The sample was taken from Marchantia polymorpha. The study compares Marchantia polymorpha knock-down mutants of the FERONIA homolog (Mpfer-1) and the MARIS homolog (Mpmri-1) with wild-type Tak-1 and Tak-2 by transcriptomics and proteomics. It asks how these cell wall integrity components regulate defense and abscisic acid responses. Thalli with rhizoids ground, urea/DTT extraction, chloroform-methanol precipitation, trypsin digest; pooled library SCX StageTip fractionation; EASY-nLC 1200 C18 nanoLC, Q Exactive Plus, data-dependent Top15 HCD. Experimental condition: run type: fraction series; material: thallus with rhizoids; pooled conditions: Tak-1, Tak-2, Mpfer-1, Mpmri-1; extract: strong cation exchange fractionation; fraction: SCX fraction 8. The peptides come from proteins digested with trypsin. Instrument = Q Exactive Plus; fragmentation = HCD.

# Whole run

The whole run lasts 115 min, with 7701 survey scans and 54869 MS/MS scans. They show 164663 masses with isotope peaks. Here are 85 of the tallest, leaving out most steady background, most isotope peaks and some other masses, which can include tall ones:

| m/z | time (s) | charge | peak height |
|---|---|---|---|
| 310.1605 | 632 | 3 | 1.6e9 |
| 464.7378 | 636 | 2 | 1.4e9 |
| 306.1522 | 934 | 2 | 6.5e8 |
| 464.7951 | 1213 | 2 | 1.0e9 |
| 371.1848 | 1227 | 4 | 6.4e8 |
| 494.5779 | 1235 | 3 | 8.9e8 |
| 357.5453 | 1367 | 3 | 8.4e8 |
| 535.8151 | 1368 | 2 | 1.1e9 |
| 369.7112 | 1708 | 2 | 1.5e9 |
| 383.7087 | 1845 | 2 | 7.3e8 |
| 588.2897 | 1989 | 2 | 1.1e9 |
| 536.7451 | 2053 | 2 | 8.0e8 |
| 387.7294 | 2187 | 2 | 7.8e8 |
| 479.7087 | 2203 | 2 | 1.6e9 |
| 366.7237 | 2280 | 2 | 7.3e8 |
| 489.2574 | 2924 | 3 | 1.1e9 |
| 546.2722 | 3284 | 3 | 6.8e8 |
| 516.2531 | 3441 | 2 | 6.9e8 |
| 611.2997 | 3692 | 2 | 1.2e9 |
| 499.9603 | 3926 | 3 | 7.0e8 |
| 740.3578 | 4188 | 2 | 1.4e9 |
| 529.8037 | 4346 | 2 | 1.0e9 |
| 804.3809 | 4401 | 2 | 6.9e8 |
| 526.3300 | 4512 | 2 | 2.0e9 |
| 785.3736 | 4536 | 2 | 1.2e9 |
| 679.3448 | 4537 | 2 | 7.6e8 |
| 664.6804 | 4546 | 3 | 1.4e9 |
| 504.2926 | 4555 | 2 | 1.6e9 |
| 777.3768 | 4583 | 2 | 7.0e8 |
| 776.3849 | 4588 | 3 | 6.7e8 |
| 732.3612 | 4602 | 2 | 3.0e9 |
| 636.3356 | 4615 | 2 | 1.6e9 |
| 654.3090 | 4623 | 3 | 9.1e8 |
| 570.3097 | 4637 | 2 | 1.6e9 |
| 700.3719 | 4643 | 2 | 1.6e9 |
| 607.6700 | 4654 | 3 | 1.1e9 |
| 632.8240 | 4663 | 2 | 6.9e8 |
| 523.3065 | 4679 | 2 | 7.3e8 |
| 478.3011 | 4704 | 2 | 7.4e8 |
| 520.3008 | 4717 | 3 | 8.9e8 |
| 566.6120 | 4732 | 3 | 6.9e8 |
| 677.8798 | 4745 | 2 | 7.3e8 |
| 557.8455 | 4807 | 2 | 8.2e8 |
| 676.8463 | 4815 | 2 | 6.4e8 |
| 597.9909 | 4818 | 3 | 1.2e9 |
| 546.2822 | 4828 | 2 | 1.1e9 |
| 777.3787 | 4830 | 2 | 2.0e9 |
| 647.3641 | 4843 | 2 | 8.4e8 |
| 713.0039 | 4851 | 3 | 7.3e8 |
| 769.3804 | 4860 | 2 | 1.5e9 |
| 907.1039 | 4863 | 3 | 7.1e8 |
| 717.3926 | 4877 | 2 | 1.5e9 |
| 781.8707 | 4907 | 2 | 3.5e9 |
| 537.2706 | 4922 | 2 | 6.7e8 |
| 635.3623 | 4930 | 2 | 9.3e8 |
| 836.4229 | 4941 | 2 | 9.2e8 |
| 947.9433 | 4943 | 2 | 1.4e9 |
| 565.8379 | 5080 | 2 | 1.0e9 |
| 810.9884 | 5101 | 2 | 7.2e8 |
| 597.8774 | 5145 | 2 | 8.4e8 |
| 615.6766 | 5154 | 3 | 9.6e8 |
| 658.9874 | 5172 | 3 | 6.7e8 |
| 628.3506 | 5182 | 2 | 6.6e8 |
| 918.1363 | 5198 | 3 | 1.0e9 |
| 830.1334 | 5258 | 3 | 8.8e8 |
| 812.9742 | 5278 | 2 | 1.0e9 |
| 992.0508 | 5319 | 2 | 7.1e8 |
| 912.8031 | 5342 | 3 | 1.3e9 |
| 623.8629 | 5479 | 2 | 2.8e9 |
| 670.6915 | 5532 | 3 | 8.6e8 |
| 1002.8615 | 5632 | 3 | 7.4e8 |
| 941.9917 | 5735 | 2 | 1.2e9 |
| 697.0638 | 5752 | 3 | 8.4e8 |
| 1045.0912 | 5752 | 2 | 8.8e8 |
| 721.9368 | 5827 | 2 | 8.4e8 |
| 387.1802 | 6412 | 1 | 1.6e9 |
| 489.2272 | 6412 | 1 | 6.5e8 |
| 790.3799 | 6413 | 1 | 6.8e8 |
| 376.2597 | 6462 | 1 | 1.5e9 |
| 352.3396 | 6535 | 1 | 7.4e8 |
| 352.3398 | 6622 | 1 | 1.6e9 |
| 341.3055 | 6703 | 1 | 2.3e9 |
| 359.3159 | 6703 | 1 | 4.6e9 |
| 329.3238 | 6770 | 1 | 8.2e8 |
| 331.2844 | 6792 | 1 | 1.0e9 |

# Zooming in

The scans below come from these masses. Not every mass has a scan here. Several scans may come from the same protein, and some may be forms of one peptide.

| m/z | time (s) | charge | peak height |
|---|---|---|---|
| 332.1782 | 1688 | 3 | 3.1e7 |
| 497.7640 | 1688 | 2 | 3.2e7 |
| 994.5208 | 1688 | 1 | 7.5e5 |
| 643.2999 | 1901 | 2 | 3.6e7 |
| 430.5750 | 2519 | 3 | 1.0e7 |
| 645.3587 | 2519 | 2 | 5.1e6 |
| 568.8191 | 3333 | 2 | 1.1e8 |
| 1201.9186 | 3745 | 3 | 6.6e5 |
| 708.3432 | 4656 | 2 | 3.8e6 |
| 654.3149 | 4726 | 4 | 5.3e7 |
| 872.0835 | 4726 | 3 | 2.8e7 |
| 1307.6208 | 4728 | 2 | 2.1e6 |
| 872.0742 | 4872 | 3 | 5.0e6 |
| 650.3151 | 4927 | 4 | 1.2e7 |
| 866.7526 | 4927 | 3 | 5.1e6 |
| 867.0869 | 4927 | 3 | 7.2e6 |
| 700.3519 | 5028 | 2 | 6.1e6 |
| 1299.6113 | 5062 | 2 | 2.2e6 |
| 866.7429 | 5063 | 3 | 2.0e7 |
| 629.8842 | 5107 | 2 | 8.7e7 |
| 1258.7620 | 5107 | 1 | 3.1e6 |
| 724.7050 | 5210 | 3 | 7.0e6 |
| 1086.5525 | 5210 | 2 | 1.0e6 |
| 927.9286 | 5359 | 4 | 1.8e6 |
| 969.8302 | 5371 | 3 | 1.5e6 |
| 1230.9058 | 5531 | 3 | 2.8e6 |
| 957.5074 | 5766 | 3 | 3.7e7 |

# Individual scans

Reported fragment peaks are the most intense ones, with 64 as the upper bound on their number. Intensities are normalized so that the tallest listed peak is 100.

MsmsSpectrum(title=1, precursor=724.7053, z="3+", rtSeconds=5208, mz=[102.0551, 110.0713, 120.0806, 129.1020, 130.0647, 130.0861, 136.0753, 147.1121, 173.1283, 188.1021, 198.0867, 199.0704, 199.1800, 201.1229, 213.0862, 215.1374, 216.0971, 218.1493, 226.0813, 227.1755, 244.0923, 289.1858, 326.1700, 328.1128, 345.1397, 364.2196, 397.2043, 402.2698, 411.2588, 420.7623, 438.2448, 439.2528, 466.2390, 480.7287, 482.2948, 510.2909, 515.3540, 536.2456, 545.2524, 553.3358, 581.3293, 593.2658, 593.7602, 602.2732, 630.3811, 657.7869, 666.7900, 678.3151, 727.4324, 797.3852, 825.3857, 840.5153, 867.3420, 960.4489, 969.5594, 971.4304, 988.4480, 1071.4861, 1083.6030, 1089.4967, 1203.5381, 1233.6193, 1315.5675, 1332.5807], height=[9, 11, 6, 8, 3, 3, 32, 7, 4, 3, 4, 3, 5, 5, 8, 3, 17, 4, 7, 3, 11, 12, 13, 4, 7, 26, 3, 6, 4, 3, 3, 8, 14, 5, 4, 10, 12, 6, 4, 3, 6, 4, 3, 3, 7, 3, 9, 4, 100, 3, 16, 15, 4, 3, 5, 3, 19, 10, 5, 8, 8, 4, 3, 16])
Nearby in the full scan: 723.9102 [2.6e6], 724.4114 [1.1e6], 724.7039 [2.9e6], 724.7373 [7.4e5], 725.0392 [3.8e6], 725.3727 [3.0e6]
Interpreted peaks:
y1: 147.1121
y2: 218.1493
y3: 289.1858
y4: 402.2698
y5: 515.3540
y6: 630.3811
y7: 727.4324
y7++: 364.2196
y8: 840.5153
y8++: 420.7623
y9: 969.5594
y10: 1083.6030
b2: 216.0971
b4: 466.2390
b6: 678.3151
b7: 825.3857
b8: 988.4480
b9: 1089.4967
b9++: 545.2524
b10: 1203.5381
b10++: 602.2732
b11: 1332.5807
b11++: 666.7900
y1-H2O: 129.1020
y1-NH3: 130.0861
y2-NH3: 201.1229
b2-H2O: 198.0867
b2-NH3: 199.0704
b8-NH3: 971.4304
b9-H2O: 1071.4861
b9-H2O++: 536.2456
b10-H2O++: 593.2658
b10-NH3++: 593.7602
b11-H2O++: 657.7869
a2: 188.1021
a4: 438.2448
a8: 960.4489
int(LL-CO): 199.1800
int(PD): 213.0862
int(TI): 215.1374
int(NE-H2O): 226.0813
int(LL): 227.1755
int(NE): 244.0923
int(LPD): 326.1700
int(TNE): 345.1397
int(LPDL): 439.2528
int(PDLLA): 510.2909
int(PDLLAA): 581.3293
imm E: 102.0551
imm H: 110.0713
imm F: 120.0806
imm Y: 136.0753
Candidate: NTIHPDFYTNELPDLLAAK
Chance of being right: 99%
Protein: a variant or close relative of phosphoglycolate phosphatase (Mp_1g26280, A0AAF6AUG4)

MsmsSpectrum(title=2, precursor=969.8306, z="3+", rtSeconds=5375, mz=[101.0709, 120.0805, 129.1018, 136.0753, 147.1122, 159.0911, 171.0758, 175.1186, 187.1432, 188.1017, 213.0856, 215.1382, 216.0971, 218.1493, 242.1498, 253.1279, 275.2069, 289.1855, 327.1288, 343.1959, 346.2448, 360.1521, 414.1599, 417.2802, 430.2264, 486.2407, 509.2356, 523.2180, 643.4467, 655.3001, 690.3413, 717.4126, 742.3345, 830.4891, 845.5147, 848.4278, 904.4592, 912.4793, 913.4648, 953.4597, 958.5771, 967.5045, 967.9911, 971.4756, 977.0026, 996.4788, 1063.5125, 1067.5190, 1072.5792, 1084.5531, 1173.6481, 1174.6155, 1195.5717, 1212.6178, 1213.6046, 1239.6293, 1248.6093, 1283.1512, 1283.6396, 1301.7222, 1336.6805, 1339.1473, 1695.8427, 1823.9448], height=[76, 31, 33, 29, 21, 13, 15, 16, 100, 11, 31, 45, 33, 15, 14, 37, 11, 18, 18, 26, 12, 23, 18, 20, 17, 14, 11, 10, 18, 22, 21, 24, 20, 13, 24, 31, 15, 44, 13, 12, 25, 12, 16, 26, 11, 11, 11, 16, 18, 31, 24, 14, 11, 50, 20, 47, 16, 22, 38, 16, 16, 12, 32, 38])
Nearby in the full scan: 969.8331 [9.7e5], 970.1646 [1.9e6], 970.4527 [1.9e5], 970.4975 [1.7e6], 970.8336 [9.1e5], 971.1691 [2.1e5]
Interpreted peaks:
y1: 147.1122
y2: 275.2069
y3: 346.2448
y4: 417.2802
y6: 643.4467
y8: 845.5147
y9: 958.5771
y12: 1301.7222
y16: 1823.9448
y16++: 912.4793
y22++: 1239.6293
y23++: 1283.1512
b2: 215.1382
b3: 343.1959
b4: 430.2264
y1-H2O: 129.1018
y17-H2O++: 967.5045
y17-NH3++: 967.9911
a2: 187.1432
int(PDN): 327.1288
int(PDF): 360.1521
int(SPDN): 414.1599
int(PDFY): 523.2180
int(PDNSIQ): 655.3001
imm Q: 101.0709
imm F: 120.0805
imm Y: 136.0753
Candidate: TLQSPDNSIQPDFYTNQLSDLLAAKK
Chance of being right: 90%
Protein: phosphoglycolate phosphatase (Mp_1g26280, A0AAF6AUG4)

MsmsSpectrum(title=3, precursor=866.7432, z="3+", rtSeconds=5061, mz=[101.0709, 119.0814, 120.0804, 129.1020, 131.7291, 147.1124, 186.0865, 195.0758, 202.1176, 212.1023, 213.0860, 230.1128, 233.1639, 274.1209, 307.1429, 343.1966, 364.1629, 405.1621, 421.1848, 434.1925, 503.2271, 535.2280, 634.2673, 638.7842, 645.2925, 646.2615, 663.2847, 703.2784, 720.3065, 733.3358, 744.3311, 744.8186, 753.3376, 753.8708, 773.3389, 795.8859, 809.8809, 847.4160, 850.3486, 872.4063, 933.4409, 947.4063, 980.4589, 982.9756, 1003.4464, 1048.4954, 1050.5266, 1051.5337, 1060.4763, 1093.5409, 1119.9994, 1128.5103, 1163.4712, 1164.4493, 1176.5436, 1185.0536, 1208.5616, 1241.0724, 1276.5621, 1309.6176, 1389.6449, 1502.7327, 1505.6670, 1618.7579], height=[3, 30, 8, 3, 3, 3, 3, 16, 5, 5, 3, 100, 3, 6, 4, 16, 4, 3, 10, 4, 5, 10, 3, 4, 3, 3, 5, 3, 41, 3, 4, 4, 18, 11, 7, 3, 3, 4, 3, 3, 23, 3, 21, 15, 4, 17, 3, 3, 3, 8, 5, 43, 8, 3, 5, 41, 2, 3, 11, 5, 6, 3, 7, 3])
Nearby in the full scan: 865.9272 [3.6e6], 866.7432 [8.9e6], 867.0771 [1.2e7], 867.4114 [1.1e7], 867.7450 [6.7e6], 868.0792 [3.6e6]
Interpreted peaks:
y1: 147.1124
y2: 307.1429
y3: 364.1629
y4: 421.1848
y5: 535.2280
y6: 663.2847
y7: 720.3065
y8++: 434.1925
y9: 980.4589
y10: 1093.5409
y11: 1208.5616
y12: 1309.6176
y15++: 847.4160
y17++: 933.4409
y18++: 982.9756
y19++: 1048.4954
y20++: 1128.5103
y21++: 1185.0536
b2: 230.1128
b3: 343.1966
b4: 503.2271
b5: 634.2673
b6: 733.3358
b13: 1505.6670
b13++: 753.3376
b14: 1618.7579
b14++: 809.8809
y1-H2O: 129.1020
y6-NH3: 646.2615
y7-NH3: 703.2784
y8-NH3: 850.3486
y20-NH3++: 1119.9994
y21-NH3++: 1176.5436
b2-H2O: 212.1023
b2-NH3: 213.0860
b13-H2O++: 744.3311
b13-NH3++: 744.8186
a2: 202.1176
int(GQ): 186.0865
int(IC[Carbamidomethyl]): 274.1209
int(IC[Carbamidomethyl]M): 405.1621
imm Q: 101.0709
imm F: 120.0804
Candidate: TQIC[Carbamidomethyl]MVGDRLDTDILFGQNGGC[Carbamidomethyl]K
Chance of being right: 99%
Protein: phosphoglycolate phosphatase (Mp_1g26280, A0AAF6AUG4)

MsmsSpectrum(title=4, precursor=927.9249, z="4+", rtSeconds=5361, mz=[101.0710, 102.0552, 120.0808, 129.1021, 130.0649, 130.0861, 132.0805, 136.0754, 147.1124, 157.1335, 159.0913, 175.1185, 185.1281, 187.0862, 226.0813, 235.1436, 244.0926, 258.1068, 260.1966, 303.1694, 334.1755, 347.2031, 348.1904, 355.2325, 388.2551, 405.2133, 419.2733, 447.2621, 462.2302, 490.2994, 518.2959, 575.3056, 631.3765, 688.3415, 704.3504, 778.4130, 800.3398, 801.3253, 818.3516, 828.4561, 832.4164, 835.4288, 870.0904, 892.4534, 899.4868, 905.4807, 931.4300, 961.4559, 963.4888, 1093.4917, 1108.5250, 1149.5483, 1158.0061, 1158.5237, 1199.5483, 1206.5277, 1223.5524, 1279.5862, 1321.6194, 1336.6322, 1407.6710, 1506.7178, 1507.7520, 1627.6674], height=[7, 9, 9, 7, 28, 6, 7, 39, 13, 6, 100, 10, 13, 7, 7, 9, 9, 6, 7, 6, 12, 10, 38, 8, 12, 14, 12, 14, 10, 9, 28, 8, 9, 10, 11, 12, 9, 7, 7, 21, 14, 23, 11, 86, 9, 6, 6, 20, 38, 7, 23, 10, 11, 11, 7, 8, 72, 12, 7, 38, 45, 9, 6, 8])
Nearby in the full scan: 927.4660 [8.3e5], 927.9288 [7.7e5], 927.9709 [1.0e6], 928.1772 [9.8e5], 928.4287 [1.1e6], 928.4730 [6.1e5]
Interpreted peaks:
y1: 147.1124
y2: 260.1966
y4: 388.2551
y8: 778.4130
y9: 835.4288
y10: 892.4534
y11: 963.4888
y14: 1407.6710
y22++: 1108.5250
b2: 244.0926
b7: 818.3516
b8: 931.4300
y1-H2O: 129.1021
y1-NH3: 130.0861
y10-CH4SO: 828.4561
y11-CH4SO: 899.4868
b2-H2O: 226.0813
b7-H2O: 800.3398
b7-NH3: 801.3253
b11-H2O: 1199.5483
b22-H2O++: 1206.5277
a1: 102.0552
int(IA-CO): 157.1335
int(IA): 185.1281
imm F: 120.0808
imm W: 159.0913
Candidate: ENPGC[Carbamidomethyl]LFIATNC[Carbamidomethyl]DAVTHLTDAQ[Deamidated]EWAGGGSM[Oxidation]VGAIK picked at isotope +1
Chance of being right: 70%
Close rivals: ENPGC[Carbamidomethyl]LFIATN[Deamidated]C[Carbamidomethyl]DAVTHLTDAQEWAGGGSM[Oxidation]VGAIK picked at isotope +1 15%; anything else 15%
Protein: phosphoglycolate phosphatase (Mp_1g26280, A0AAF6AUG4)

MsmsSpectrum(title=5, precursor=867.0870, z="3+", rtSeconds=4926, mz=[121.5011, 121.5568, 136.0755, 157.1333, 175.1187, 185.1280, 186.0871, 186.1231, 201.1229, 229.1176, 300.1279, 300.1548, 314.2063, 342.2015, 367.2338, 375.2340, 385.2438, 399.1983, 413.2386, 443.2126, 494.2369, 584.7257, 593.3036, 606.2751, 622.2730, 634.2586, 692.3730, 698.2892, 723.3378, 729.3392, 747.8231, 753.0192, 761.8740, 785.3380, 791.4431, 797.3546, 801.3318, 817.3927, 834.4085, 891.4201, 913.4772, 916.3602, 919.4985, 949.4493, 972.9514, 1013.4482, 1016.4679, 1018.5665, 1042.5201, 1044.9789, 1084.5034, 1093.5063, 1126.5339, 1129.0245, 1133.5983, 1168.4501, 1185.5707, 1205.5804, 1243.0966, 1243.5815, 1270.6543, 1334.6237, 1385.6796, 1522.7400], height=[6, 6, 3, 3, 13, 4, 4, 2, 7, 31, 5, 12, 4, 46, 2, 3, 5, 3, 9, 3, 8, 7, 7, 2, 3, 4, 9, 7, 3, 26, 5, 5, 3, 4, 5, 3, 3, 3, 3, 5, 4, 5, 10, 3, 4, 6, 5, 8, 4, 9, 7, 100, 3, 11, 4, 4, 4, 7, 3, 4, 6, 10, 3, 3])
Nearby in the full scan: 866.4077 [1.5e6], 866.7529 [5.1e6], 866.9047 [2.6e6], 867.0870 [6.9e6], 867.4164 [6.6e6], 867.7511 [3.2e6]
Interpreted peaks:
y1: 175.1187
y4: 494.2369
y5: 593.3036
y6: 692.3730
y7: 791.4431
y9: 919.4985
y10: 1018.5665
y11: 1133.5983
y12: 1270.6543
y13: 1385.6796
y14: 1522.7400
y14++: 761.8740
y16++: 891.4201
y17++: 972.9514
y18++: 1016.4679
y19++: 1044.9789
y20++: 1093.5063
y21++: 1129.0245
y21+++: 753.0192
y22++: 1185.5707
b2: 229.1176
b3: 342.2015
b4: 413.2386
y20-H2O++: 1084.5034
a2: 201.1229
a3: 314.2063
a4: 385.2438
int(LA-CO): 157.1333
int(LA): 185.1280
int(DLA): 300.1548
imm Y: 136.0755
Candidate: IDLAPGSYMQHDHDVGAVVVGFDR picked at isotope +1
Chance of being right: 99%
Protein: phosphoglycolate phosphatase (Mp_1g26280, A0AAF6AUG4)

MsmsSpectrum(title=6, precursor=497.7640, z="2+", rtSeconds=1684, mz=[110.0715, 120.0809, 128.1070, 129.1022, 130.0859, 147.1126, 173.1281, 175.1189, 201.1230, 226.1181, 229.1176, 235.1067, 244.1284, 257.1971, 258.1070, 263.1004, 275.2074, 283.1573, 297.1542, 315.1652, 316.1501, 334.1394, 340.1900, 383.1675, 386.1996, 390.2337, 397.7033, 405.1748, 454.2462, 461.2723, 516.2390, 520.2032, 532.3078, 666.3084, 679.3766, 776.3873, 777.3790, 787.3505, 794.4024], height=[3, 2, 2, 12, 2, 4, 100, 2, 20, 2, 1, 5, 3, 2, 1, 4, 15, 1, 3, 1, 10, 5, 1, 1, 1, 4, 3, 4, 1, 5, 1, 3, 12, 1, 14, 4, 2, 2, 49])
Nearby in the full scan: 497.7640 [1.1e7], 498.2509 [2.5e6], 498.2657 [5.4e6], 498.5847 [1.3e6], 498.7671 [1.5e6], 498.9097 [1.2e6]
Interpreted peaks:
y1: 147.1126
y2: 275.2074
y3: 390.2337
y4: 461.2723
y5: 532.3078
y6: 679.3766
y6++: 340.1900
y7: 794.4024
y7++: 397.7033
y8++: 454.2462
b2: 201.1230
b3: 316.1501
y1-H2O: 129.1022
y1-NH3: 130.0859
y2-H2O: 257.1971
y7-H2O: 776.3873
y7-NH3: 777.3790
b5-H2O: 516.2390
a2: 173.1281
int(ID): 229.1176
int(DF-CO): 235.1067
int(DK): 244.1284
int(AAD): 258.1070
int(DF): 263.1004
int(ADK): 315.1652
int(DFA): 334.1394
int(AADK): 386.1996
int(DFAA): 405.1748
imm F: 120.0809
Candidate: SIDFAADKK
Chance of being right: 99%
Protein: phosphoglycolate phosphatase (Mp_1g26280, A0AAF6AUG4)

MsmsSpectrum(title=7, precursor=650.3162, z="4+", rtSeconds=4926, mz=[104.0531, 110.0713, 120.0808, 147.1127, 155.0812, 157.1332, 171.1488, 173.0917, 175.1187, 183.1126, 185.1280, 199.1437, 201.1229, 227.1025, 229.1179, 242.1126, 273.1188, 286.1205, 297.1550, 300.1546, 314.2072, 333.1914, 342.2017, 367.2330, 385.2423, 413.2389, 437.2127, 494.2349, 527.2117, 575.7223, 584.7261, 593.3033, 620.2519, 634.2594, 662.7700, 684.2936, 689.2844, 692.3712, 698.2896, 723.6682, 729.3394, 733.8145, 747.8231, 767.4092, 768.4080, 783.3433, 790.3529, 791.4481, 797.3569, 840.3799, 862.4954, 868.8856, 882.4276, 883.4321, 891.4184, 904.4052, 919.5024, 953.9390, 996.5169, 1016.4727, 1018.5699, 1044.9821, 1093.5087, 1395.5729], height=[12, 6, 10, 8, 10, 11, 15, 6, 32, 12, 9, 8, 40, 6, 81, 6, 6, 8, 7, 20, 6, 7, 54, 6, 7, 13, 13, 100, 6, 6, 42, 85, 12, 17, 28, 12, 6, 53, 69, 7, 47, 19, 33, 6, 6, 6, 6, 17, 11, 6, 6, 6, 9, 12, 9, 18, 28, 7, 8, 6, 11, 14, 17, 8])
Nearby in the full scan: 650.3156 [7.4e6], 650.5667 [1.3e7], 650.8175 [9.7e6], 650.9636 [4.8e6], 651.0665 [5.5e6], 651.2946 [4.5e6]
Interpreted peaks:
y1: 175.1187
y3: 437.2127
y4: 494.2349
y5: 593.3033
y5++: 297.1550
y6: 692.3712
y9: 919.5024
y10: 1018.5699
y16++: 891.4184
y18++: 1016.4727
y19++: 1044.9821
y20++: 1093.5087
y20+++: 729.3394
b2: 229.1179
b3: 342.2017
b4: 413.2389
b15++: 840.3799
b16++: 868.8856
b17++: 904.4052
b18++: 953.9390
y2-NH3: 273.1188
a2: 201.1229
a3: 314.2072
a4: 385.2423
int(PG): 155.0812
int(LA-CO): 157.1332
int(VV-CO): 171.1488
int(LA): 185.1280
int(VV): 199.1437
int(PGS): 242.1126
int(DLA): 300.1546
imm M: 104.0531
imm H: 110.0713
imm F: 120.0808
Candidate: IDLAPGSYMQHDHDVGAVVVGFDR
Chance of being right: 99%
Protein: phosphoglycolate phosphatase (Mp_1g26280, A0AAF6AUG4)

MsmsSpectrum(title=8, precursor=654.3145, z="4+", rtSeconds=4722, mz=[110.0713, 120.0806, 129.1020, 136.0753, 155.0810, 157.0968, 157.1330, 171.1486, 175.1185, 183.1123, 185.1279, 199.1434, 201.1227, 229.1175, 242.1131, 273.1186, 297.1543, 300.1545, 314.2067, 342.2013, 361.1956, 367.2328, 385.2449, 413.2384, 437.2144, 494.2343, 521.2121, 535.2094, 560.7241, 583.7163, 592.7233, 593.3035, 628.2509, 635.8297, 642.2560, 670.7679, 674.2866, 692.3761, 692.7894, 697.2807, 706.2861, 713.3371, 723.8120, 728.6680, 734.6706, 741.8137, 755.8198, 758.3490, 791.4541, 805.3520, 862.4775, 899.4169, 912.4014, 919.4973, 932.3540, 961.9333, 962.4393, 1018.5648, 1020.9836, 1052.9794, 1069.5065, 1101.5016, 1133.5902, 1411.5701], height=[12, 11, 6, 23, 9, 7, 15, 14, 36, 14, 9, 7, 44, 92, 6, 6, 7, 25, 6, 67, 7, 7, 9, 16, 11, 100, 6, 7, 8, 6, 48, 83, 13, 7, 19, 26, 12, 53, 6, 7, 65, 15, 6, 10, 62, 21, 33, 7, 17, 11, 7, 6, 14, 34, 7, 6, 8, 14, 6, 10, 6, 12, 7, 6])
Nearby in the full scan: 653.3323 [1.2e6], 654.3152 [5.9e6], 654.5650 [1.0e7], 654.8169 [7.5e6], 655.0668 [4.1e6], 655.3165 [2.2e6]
Against scan 7, this peptide measures about 15.99 Da heavier. Shared peaks include scan 7's y1, y3, y4, y5, y5++, y6, y9 and y10. Moved by the same mass, divided by the ion's charge: scan 7's b17++ to 912.4014, b18++ to 961.9333, y16++ to 899.4169, y19++ to 1052.9794, y20++ to 1101.5016.
Interpreted peaks:
y1: 175.1185
y3: 437.2144
y4: 494.2343
y5: 593.3035
y5++: 297.1543
y6: 692.3761
y8: 862.4775
y9: 919.4973
y10: 1018.5648
y11: 1133.5902
y12++: 635.8297
y16++: 899.4169
y19++: 1052.9794
y20++: 1101.5016
y20+++: 734.6706
y21+++: 758.3490
b2: 229.1175
b3: 342.2013
b4: 413.2384
b17++: 912.4014
b18++: 961.9333
y2-NH3: 273.1186
y19-CH4SO++: 1020.9836
y20-CH4SO++: 1069.5065
a2: 201.1227
a3: 314.2067
a4: 385.2449
int(VG-CO): 129.1020
int(PG): 155.0810
int(VG): 157.0968
int(LA-CO): 157.1330
int(VV-CO): 171.1486
int(LA): 185.1279
int(VV): 199.1434
int(PGS): 242.1131
int(DLA): 300.1545
imm H: 110.0713
imm F: 120.0806
imm Y: 136.0753
b18++ isotope: 962.4393
Candidate: IDLAPGSYM[Oxidation]QHDHDVGAVVVGFDR
Chance of being right: 99%
Protein: phosphoglycolate phosphatase (Mp_1g26280, A0AAF6AUG4)

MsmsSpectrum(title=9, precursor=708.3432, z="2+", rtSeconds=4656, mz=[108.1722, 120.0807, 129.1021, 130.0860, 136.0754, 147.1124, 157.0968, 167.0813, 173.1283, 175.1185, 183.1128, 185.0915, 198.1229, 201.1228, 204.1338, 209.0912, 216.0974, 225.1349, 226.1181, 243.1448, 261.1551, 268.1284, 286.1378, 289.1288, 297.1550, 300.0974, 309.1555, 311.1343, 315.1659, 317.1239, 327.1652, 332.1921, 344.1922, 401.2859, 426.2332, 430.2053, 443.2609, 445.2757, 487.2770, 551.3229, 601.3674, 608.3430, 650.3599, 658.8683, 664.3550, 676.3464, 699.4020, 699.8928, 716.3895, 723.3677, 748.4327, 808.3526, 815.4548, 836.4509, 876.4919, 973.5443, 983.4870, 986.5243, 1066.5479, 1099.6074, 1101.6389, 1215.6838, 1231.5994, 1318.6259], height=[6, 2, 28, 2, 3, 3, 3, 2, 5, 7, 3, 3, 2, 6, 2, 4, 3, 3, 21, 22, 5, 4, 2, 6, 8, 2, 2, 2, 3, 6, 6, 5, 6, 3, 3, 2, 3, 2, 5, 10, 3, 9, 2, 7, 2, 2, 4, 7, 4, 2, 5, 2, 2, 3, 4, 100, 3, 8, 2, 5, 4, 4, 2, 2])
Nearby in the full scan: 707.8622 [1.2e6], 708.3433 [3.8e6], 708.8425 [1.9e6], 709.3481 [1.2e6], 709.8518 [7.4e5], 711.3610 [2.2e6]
Interpreted peaks:
y1: 147.1124
y2: 261.1551
y3: 332.1921
y4: 445.2757
y5: 608.3430
y6: 723.3677
y7: 836.4509
y8: 983.4870
y10: 1231.5994
y11: 1318.6259
b2: 185.0915
b3: 286.1378
b7: 808.3526
y1-H2O: 129.1021
y1-NH3: 130.0860
y2-H2O: 243.1448
y3-NH3: 315.1659
y9-CH4SO: 1066.5479
b2-H2O: 167.0813
b3-H2O: 268.1284
a2: 157.0968
parent-CH4SO++: 676.3464
imm F: 120.0807
imm Y: 136.0754
Candidate: PSTFM[Oxidation]LDYLANK
Chance of being right: 90%
Protein: phosphoglycolate phosphatase (Mp_1g26280, A0AAF6AUG4)

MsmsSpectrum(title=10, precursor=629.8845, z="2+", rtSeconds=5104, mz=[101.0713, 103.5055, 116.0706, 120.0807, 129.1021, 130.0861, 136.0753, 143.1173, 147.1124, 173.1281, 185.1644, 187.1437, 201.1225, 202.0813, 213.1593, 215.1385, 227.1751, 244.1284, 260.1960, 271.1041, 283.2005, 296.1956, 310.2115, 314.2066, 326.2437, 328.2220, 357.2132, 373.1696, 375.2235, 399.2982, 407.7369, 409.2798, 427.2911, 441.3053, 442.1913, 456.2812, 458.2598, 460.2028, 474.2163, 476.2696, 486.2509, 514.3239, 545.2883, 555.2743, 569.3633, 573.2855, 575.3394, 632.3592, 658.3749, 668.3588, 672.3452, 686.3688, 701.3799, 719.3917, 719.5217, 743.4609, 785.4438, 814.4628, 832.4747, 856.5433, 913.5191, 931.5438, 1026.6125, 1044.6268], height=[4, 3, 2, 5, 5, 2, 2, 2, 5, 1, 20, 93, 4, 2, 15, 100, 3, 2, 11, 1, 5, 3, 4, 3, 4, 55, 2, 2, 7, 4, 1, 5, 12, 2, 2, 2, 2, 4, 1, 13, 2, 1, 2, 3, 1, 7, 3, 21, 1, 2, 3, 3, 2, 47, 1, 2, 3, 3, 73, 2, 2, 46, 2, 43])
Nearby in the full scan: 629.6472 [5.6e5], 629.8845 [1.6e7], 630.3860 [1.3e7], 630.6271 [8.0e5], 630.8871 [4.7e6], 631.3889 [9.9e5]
Interpreted peaks:
y1: 147.1124
y2: 260.1960
y3: 375.2235
y4: 476.2696
y5: 575.3394
y6: 632.3592
y7: 719.3917
y8: 832.4747
y9: 931.5438
y10: 1044.6268
b2: 215.1385
b3: 328.2220
b4: 427.2911
y1-H2O: 129.1021
y1-NH3: 130.0861
y3-H2O: 357.2132
y4-H2O: 458.2598
y7-H2O: 701.3799
y8-H2O: 814.4628
y8-H2O++: 407.7369
y10-H2O: 1026.6125
b3-H2O: 310.2115
b4-H2O: 409.2798
a2: 187.1437
a4: 399.2982
int(LS-CO): 173.1281
int(LV-CO): 185.1644
int(LS): 201.1225
int(LV): 213.1593
int(LL): 227.1751
int(SGV): 244.1284
int(LLV): 326.2437
int(GVTD): 373.1696
Candidate: TLLVLSGVTDLK
Chance of being right: 99%
Protein: phosphoglycolate phosphatase (Mp_1g26280, A0AAF6AUG4)

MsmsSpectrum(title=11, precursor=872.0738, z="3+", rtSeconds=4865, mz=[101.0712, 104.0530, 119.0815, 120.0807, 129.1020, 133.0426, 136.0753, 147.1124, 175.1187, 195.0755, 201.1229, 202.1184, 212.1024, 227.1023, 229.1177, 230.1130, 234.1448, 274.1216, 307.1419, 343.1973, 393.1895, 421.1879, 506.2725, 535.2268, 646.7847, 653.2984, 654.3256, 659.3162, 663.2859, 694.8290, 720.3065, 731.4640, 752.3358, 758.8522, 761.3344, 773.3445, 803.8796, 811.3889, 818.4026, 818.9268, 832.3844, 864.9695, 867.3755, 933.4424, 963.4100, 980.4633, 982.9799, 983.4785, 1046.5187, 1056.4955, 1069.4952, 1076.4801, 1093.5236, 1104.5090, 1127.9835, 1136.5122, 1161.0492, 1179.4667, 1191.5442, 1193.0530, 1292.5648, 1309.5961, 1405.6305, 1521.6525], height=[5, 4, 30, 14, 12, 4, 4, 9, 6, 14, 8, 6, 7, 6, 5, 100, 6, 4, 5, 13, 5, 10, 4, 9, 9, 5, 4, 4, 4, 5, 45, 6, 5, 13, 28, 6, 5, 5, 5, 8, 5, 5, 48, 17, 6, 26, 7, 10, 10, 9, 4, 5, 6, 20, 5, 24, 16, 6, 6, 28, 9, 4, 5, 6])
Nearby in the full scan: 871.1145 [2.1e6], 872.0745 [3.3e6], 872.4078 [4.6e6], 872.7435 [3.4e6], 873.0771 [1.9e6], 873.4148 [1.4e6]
Against scan 3, this peptide measures about 15.99 Da heavier. The peaks in common include scan 3's y2, y4, y5, y6, y7, y9, y17++ and y18++. Shifted by that mass, divided by the ion's charge: scan 3's b13 to 1521.6525, b13++ to 761.3344, y19++ to 1056.4955, y20++ to 1136.5122, y21++ to 1193.0530.
Interpreted peaks:
y1: 147.1124
y2: 307.1419
y4: 421.1879
y5: 535.2268
y6: 663.2859
y7: 720.3065
y8: 867.3755
y9: 980.4633
y17++: 933.4424
y18++: 982.9799
y19++: 1056.4955
y20++: 1136.5122
y21++: 1193.0530
b2: 230.1130
b3: 343.1973
b11++: 653.2984
b13: 1521.6525
b13++: 761.3344
y1-H2O: 129.1020
y11-NH3: 1191.5442
y20-CH4SO++: 1104.5090
y20-NH3++: 1127.9835
y21-CH4SO++: 1161.0492
b2-H2O: 212.1024
b13-H2O++: 752.3358
a2: 202.1184
int(LD-CO): 201.1229
int(LD): 229.1177
int(IC[Carbamidomethyl]): 274.1216
imm Q: 101.0712
imm M: 104.0530
imm F: 120.0807
imm C(cam): 133.0426
y18++ isotope: 983.4785
Candidate: TQIC[Carbamidomethyl]M[Oxidation]VGDRLDTDILFGQNGGC[Carbamidomethyl]K
Chance of being right: 99%
Protein: phosphoglycolate phosphatase (Mp_1g26280, A0AAF6AUG4)

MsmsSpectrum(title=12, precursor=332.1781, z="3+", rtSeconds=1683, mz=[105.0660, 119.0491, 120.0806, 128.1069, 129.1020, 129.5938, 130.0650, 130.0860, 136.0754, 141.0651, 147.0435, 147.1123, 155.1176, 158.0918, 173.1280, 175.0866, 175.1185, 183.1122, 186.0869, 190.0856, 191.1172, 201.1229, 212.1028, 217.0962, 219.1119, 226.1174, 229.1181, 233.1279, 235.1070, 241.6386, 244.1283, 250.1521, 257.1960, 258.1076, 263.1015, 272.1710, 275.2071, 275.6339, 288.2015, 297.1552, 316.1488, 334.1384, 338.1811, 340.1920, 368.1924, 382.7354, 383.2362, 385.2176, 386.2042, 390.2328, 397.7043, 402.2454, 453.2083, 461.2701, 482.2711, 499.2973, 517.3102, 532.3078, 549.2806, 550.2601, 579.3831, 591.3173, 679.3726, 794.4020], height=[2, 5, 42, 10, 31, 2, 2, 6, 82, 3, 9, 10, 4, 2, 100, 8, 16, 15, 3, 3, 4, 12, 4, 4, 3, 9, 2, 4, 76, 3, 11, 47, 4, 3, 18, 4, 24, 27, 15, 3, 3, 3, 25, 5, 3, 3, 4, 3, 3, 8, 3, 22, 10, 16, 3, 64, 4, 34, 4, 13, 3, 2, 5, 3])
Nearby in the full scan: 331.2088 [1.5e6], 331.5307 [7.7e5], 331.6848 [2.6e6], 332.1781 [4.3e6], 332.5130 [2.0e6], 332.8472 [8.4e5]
The same neutral mass as scan 6, at another charge and at about the same time. Shared peaks include scan 6's y2, y3, y4, y5, y6, y6++, y7 and y7++.
Interpreted peaks:
y1: 147.1123
y2: 275.2071
y3: 390.2328
y4: 461.2701
y5: 532.3078
y6: 679.3726
y6++: 340.1920
y7: 794.4020
y7++: 397.7043
b2: 201.1229
b3: 316.1488
y1-H2O: 129.1020
y1-NH3: 130.0860
y2-H2O: 257.1960
y2-NH3++: 129.5938
b2-H2O: 183.1122
a2: 173.1280
int(AAD): 258.1076
int(DFA): 334.1384
int(AADK): 386.2042
imm F: 120.0806
Candidate: SIDFAADKK
Chance of being right: 99%
Protein: phosphoglycolate phosphatase (Mp_1g26280, A0AAF6AUG4)

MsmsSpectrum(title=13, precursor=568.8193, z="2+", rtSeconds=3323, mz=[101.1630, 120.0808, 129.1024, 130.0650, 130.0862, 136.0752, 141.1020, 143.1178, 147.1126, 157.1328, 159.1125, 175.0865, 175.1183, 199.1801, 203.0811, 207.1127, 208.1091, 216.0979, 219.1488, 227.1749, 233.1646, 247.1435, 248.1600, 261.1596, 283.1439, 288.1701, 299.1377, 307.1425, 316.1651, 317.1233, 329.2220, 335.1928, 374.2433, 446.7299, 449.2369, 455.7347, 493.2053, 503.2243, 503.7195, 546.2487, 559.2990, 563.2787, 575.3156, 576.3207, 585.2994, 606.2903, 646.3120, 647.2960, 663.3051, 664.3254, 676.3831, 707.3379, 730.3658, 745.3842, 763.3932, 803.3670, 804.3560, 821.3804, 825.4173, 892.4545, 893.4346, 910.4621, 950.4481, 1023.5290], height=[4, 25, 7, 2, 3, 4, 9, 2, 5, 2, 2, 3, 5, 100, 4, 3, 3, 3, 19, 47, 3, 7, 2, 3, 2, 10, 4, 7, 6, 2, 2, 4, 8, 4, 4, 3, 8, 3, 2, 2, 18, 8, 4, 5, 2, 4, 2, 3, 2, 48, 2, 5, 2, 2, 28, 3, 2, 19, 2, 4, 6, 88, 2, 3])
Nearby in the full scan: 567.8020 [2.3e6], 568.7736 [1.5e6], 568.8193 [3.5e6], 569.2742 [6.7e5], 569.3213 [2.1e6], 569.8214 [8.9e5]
Interpreted peaks:
y1: 147.1126
y2: 248.1600
y3: 335.1928
y4: 449.2369
y5: 563.2787
y6: 664.3254
y7: 763.3932
y8: 910.4621
y8++: 455.7347
b2: 227.1749
b3: 374.2433
y1-H2O: 129.1024
y1-NH3: 130.0862
y5-NH3: 546.2487
y6-H2O: 646.3120
y6-NH3: 647.2960
y7-H2O: 745.3842
y8-H2O: 892.4545
y8-NH3: 893.4346
y8-H2O++: 446.7299
a2: 199.1801
int(TN): 216.0979
int(FV-CO): 219.1488
int(IF-CO): 233.1646
int(FV): 247.1435
int(IF): 261.1596
imm F: 120.0808
Candidate: LIFVTNNSTK
Chance of being right: 99%
Protein: phosphoglycolate phosphatase (Mp_1g26280, A0AAF6AUG4)

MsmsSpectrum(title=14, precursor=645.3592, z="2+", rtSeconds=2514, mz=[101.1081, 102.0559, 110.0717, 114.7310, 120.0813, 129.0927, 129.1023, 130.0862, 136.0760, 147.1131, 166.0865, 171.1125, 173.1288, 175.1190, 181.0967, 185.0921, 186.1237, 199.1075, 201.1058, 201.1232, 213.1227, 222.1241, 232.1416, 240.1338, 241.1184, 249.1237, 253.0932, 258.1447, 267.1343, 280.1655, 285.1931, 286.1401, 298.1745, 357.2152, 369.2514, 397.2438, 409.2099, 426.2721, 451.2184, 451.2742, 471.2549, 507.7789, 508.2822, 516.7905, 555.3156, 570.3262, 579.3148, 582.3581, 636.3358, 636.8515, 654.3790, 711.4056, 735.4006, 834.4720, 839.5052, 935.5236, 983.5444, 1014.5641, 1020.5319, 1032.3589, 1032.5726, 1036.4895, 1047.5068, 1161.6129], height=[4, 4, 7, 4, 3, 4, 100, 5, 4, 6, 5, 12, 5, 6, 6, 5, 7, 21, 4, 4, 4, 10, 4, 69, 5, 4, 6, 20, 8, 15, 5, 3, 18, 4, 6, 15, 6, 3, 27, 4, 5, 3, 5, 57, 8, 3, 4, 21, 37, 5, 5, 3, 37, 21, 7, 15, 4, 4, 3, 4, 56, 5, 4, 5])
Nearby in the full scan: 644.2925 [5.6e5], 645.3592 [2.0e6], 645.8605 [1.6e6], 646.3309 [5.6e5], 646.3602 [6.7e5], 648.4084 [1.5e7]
Interpreted peaks:
y1: 166.0865
y2: 267.1343
y4: 451.2184
y5: 579.3148
y6: 636.3358
y7: 735.4006
y8: 834.4720
y9: 935.5236
y10: 1032.5726
y10++: 516.7905
y11: 1161.6129
b2: 258.1447
b5: 555.3156
b6: 654.3790
b7: 711.4056
b8: 839.5052
y2-H2O: 249.1237
y10-H2O: 1014.5641
y10-H2O++: 507.7789
y10-NH3++: 508.2822
b2-H2O: 240.1338
b2-NH3: 241.1184
a1: 101.1081
parent-NH3++: 636.8515
int(PT-CO): 171.1125
int(TV-CO): 173.1288
int(PT-H2O): 181.0967
int(PS): 185.0921
int(GK): 186.1237
int(PT): 199.1075
int(TV): 201.1232
int(PTV-H2O): 280.1655
int(VGK): 285.1931
int(PST): 286.1401
int(PTV): 298.1745
int(TVVG): 357.2152
int(PTVV): 397.2438
int(PTVVGK): 582.3581
imm E: 102.0559
imm F: 120.0813
Candidate: KEPTVVGKPSTF
Chance of being right: 99%
Protein: phosphoglycolate phosphatase (Mp_1g26280, A0AAF6AUG4)

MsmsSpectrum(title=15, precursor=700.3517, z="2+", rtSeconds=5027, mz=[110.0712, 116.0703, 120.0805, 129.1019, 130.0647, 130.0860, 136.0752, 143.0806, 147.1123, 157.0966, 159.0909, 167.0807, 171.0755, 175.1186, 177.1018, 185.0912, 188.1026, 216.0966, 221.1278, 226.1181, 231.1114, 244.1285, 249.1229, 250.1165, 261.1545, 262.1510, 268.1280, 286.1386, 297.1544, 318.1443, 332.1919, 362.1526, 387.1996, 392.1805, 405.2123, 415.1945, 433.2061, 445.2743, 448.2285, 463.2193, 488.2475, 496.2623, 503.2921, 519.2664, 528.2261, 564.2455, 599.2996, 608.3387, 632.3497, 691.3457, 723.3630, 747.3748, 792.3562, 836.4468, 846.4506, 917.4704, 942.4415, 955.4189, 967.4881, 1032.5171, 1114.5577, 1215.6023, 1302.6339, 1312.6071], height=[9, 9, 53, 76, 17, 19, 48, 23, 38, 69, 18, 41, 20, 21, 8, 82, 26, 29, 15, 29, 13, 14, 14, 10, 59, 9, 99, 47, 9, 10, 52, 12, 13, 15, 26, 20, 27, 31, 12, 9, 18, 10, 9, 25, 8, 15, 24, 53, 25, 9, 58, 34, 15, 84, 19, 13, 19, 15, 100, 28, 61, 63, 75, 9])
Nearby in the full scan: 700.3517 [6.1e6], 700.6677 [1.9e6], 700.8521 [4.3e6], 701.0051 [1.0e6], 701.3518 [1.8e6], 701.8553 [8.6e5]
Compared with scan 9, this peptide measures about 15.98 Da lighter. The peaks in common include that scan's b3, y1, y2, y3, y4, y5, y6 and y7. Shifted by that mass: scan 9's b7 to 792.3562, y8 to 967.4881, y10 to 1215.6023, y11 to 1302.6339.
Interpreted peaks:
y1: 147.1123
y2: 261.1545
y3: 332.1919
y4: 445.2743
y5: 608.3387
y6: 723.3630
y7: 836.4468
y8: 967.4881
y9: 1114.5577
y10: 1215.6023
y11: 1302.6339
b2: 185.0912
b3: 286.1386
b4: 433.2061
b5: 564.2455
b7: 792.3562
b8: 955.4189
y1-H2O: 129.1019
y1-NH3: 130.0860
y2-NH3: 244.1285
y10-H2O++: 599.2996
b2-H2O: 167.0807
b3-H2O: 268.1280
b4-H2O: 415.1945
a2: 157.0966
a4: 405.2123
parent-H2O++: 691.3457
int(TF-CO): 221.1278
int(TF-H2O): 231.1114
int(TF): 249.1229
int(LDY): 392.1805
int(DYLA): 463.2193
imm F: 120.0805
imm Y: 136.0752
Candidate: PSTFMLDYLANK
Chance of being right: 99%
Protein: phosphoglycolate phosphatase (Mp_1g26280, A0AAF6AUG4)

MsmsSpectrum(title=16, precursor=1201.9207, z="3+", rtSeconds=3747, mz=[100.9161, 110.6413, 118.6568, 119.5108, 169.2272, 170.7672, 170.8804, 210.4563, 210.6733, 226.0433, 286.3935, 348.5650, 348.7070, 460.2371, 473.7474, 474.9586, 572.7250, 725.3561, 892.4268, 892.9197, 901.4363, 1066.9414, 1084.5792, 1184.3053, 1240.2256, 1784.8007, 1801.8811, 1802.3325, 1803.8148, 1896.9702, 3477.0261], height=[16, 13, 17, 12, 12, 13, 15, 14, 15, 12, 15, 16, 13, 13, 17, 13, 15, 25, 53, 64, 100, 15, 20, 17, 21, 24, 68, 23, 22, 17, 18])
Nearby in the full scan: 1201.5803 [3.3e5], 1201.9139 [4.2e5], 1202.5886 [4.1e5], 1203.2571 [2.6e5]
Interpreted peaks: none
Candidate: no confident match

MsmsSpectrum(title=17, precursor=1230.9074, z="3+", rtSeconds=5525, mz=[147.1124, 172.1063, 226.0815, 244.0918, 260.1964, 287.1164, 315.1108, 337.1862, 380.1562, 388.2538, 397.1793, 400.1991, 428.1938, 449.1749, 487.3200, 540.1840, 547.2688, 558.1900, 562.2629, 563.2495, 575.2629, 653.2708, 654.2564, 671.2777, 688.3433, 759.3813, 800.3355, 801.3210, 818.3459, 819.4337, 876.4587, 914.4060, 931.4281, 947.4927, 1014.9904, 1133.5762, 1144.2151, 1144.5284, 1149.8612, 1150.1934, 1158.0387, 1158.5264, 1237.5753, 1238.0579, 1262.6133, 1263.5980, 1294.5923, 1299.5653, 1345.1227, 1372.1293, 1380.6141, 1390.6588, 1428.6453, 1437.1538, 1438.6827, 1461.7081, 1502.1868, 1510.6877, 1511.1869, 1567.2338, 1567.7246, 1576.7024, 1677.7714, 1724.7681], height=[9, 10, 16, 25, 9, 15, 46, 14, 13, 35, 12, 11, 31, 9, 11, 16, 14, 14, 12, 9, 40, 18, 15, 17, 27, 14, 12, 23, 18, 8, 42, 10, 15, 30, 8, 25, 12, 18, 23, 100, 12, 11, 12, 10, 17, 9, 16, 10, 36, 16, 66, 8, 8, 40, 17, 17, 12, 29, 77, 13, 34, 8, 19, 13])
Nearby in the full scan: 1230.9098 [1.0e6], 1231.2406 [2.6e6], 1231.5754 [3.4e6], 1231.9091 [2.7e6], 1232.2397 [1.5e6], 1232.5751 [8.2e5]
Interpreted peaks:
y1: 147.1124
y2: 260.1964
y4: 388.2538
y5: 487.3200
y9: 819.4337
y10: 876.4587
y11: 947.4927
y12: 1133.5762
y13: 1262.6133
y14: 1390.6588
y15: 1461.7081
y17: 1677.7714
y20++: 1014.9904
y24++: 1237.5753
y25++: 1294.5923
y26++: 1345.1227
y27++: 1380.6141
y28++: 1437.1538
y29++: 1510.6877
y30++: 1567.2338
b2: 244.0918
b5: 558.1900
b6: 671.2777
b7: 818.3459
b8: 931.4281
y27-NH3++: 1372.1293
y28-NH3++: 1428.6453
y29-NH3++: 1502.1868
b2-H2O: 226.0815
b4-H2O: 380.1562
b5-H2O: 540.1840
b6-H2O: 653.2708
b6-NH3: 654.2564
b7-H2O: 800.3355
b7-NH3: 801.3210
b8-NH3: 914.4060
int(PGC[Carbamidomethyl]): 315.1108
int(PGC[Carbamidomethyl]L): 428.1938
int(PGC[Carbamidomethyl]LF): 575.2629
int(PGC[Carbamidomethyl]LFI): 688.3433
y29++ isotope: 1511.1869
y30++ isotope: 1567.7246
Candidate: ENPGC[Carbamidomethyl]LFIATNC[Carbamidomethyl]DAVTHLTDAQEWAGGGSMVGAIK
Chance of being right: 99%
Protein: phosphoglycolate phosphatase (Mp_1g26280, A0AAF6AUG4)

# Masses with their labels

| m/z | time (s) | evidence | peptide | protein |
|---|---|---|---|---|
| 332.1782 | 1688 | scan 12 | SIDFAADKK | phosphoglycolate phosphatase (A0AAF6AUG4) |
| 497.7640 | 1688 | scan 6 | SIDFAADKK | phosphoglycolate phosphatase (A0AAF6AUG4) |
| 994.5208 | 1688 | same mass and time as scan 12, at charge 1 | SIDFAADKK | phosphoglycolate phosphatase (A0AAF6AUG4) |
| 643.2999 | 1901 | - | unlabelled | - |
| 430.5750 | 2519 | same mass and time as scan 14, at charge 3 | KEPTVVGKPSTF | phosphoglycolate phosphatase (A0AAF6AUG4) |
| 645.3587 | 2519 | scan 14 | KEPTVVGKPSTF | phosphoglycolate phosphatase (A0AAF6AUG4) |
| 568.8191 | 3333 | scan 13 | LIFVTNNSTK | phosphoglycolate phosphatase (A0AAF6AUG4) |
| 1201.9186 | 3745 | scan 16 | unlabelled | - |
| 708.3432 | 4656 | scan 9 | PSTFM[Oxidation]LDYLANK | phosphoglycolate phosphatase (A0AAF6AUG4) |
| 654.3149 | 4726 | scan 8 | IDLAPGSYM[Oxidation]QHDHDVGAVVVGFDR | phosphoglycolate phosphatase (A0AAF6AUG4) |
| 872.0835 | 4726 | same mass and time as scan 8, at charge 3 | IDLAPGSYM[Oxidation]QHDHDVGAVVVGFDR | phosphoglycolate phosphatase (A0AAF6AUG4) |
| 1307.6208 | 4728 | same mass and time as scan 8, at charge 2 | IDLAPGSYM[Oxidation]QHDHDVGAVVVGFDR | phosphoglycolate phosphatase (A0AAF6AUG4) |
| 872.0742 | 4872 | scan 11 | TQIC[Carbamidomethyl]M[Oxidation]VGDRLDTDILFGQNGGC[Carbamidomethyl]K | phosphoglycolate phosphatase (A0AAF6AUG4) |
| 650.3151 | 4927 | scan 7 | IDLAPGSYMQHDHDVGAVVVGFDR | phosphoglycolate phosphatase (A0AAF6AUG4) |
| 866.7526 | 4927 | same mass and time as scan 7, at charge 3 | IDLAPGSYMQHDHDVGAVVVGFDR | phosphoglycolate phosphatase (A0AAF6AUG4) |
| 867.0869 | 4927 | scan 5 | IDLAPGSYMQHDHDVGAVVVGFDR picked at isotope +1 | phosphoglycolate phosphatase (A0AAF6AUG4) |
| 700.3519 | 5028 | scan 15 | PSTFMLDYLANK | phosphoglycolate phosphatase (A0AAF6AUG4) |
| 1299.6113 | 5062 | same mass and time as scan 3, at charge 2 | TQIC[Carbamidomethyl]MVGDRLDTDILFGQNGGC[Carbamidomethyl]K | phosphoglycolate phosphatase (A0AAF6AUG4) |
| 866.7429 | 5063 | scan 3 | TQIC[Carbamidomethyl]MVGDRLDTDILFGQNGGC[Carbamidomethyl]K | phosphoglycolate phosphatase (A0AAF6AUG4) |
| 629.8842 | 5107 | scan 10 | TLLVLSGVTDLK | phosphoglycolate phosphatase (A0AAF6AUG4) |
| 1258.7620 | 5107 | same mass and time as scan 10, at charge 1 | TLLVLSGVTDLK | phosphoglycolate phosphatase (A0AAF6AUG4) |
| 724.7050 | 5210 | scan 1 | NTIHPDFYTNELPDLLAAK | a variant or close relative of phosphoglycolate phosphatase (A0AAF6AUG4) |
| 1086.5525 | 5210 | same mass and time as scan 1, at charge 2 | NTIHPDFYTNELPDLLAAK | a variant or close relative of phosphoglycolate phosphatase (A0AAF6AUG4) |
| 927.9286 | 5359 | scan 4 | ENPGC[Carbamidomethyl]LFIATNC[Carbamidomethyl]DAVTHLTDAQ[Deamidated]EWAGGGSM[Oxidation]VGAIK picked at isotope +1 (uncertain) | phosphoglycolate phosphatase (A0AAF6AUG4) |
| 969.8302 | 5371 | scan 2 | TLQSPDNSIQPDFYTNQLSDLLAAKK | phosphoglycolate phosphatase (A0AAF6AUG4) |
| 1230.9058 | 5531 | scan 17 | ENPGC[Carbamidomethyl]LFIATNC[Carbamidomethyl]DAVTHLTDAQEWAGGGSMVGAIK | phosphoglycolate phosphatase (A0AAF6AUG4) |
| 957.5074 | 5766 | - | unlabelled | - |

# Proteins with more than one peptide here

- Scans 1, 2, 3, 4, 5, 6, 7, 8, 9, 10, 11, 12, 13, 14, 15 and 17: 10 peptides of phosphoglycolate phosphatase (Mp_1g26280, A0AAF6AUG4) or of its close relatives.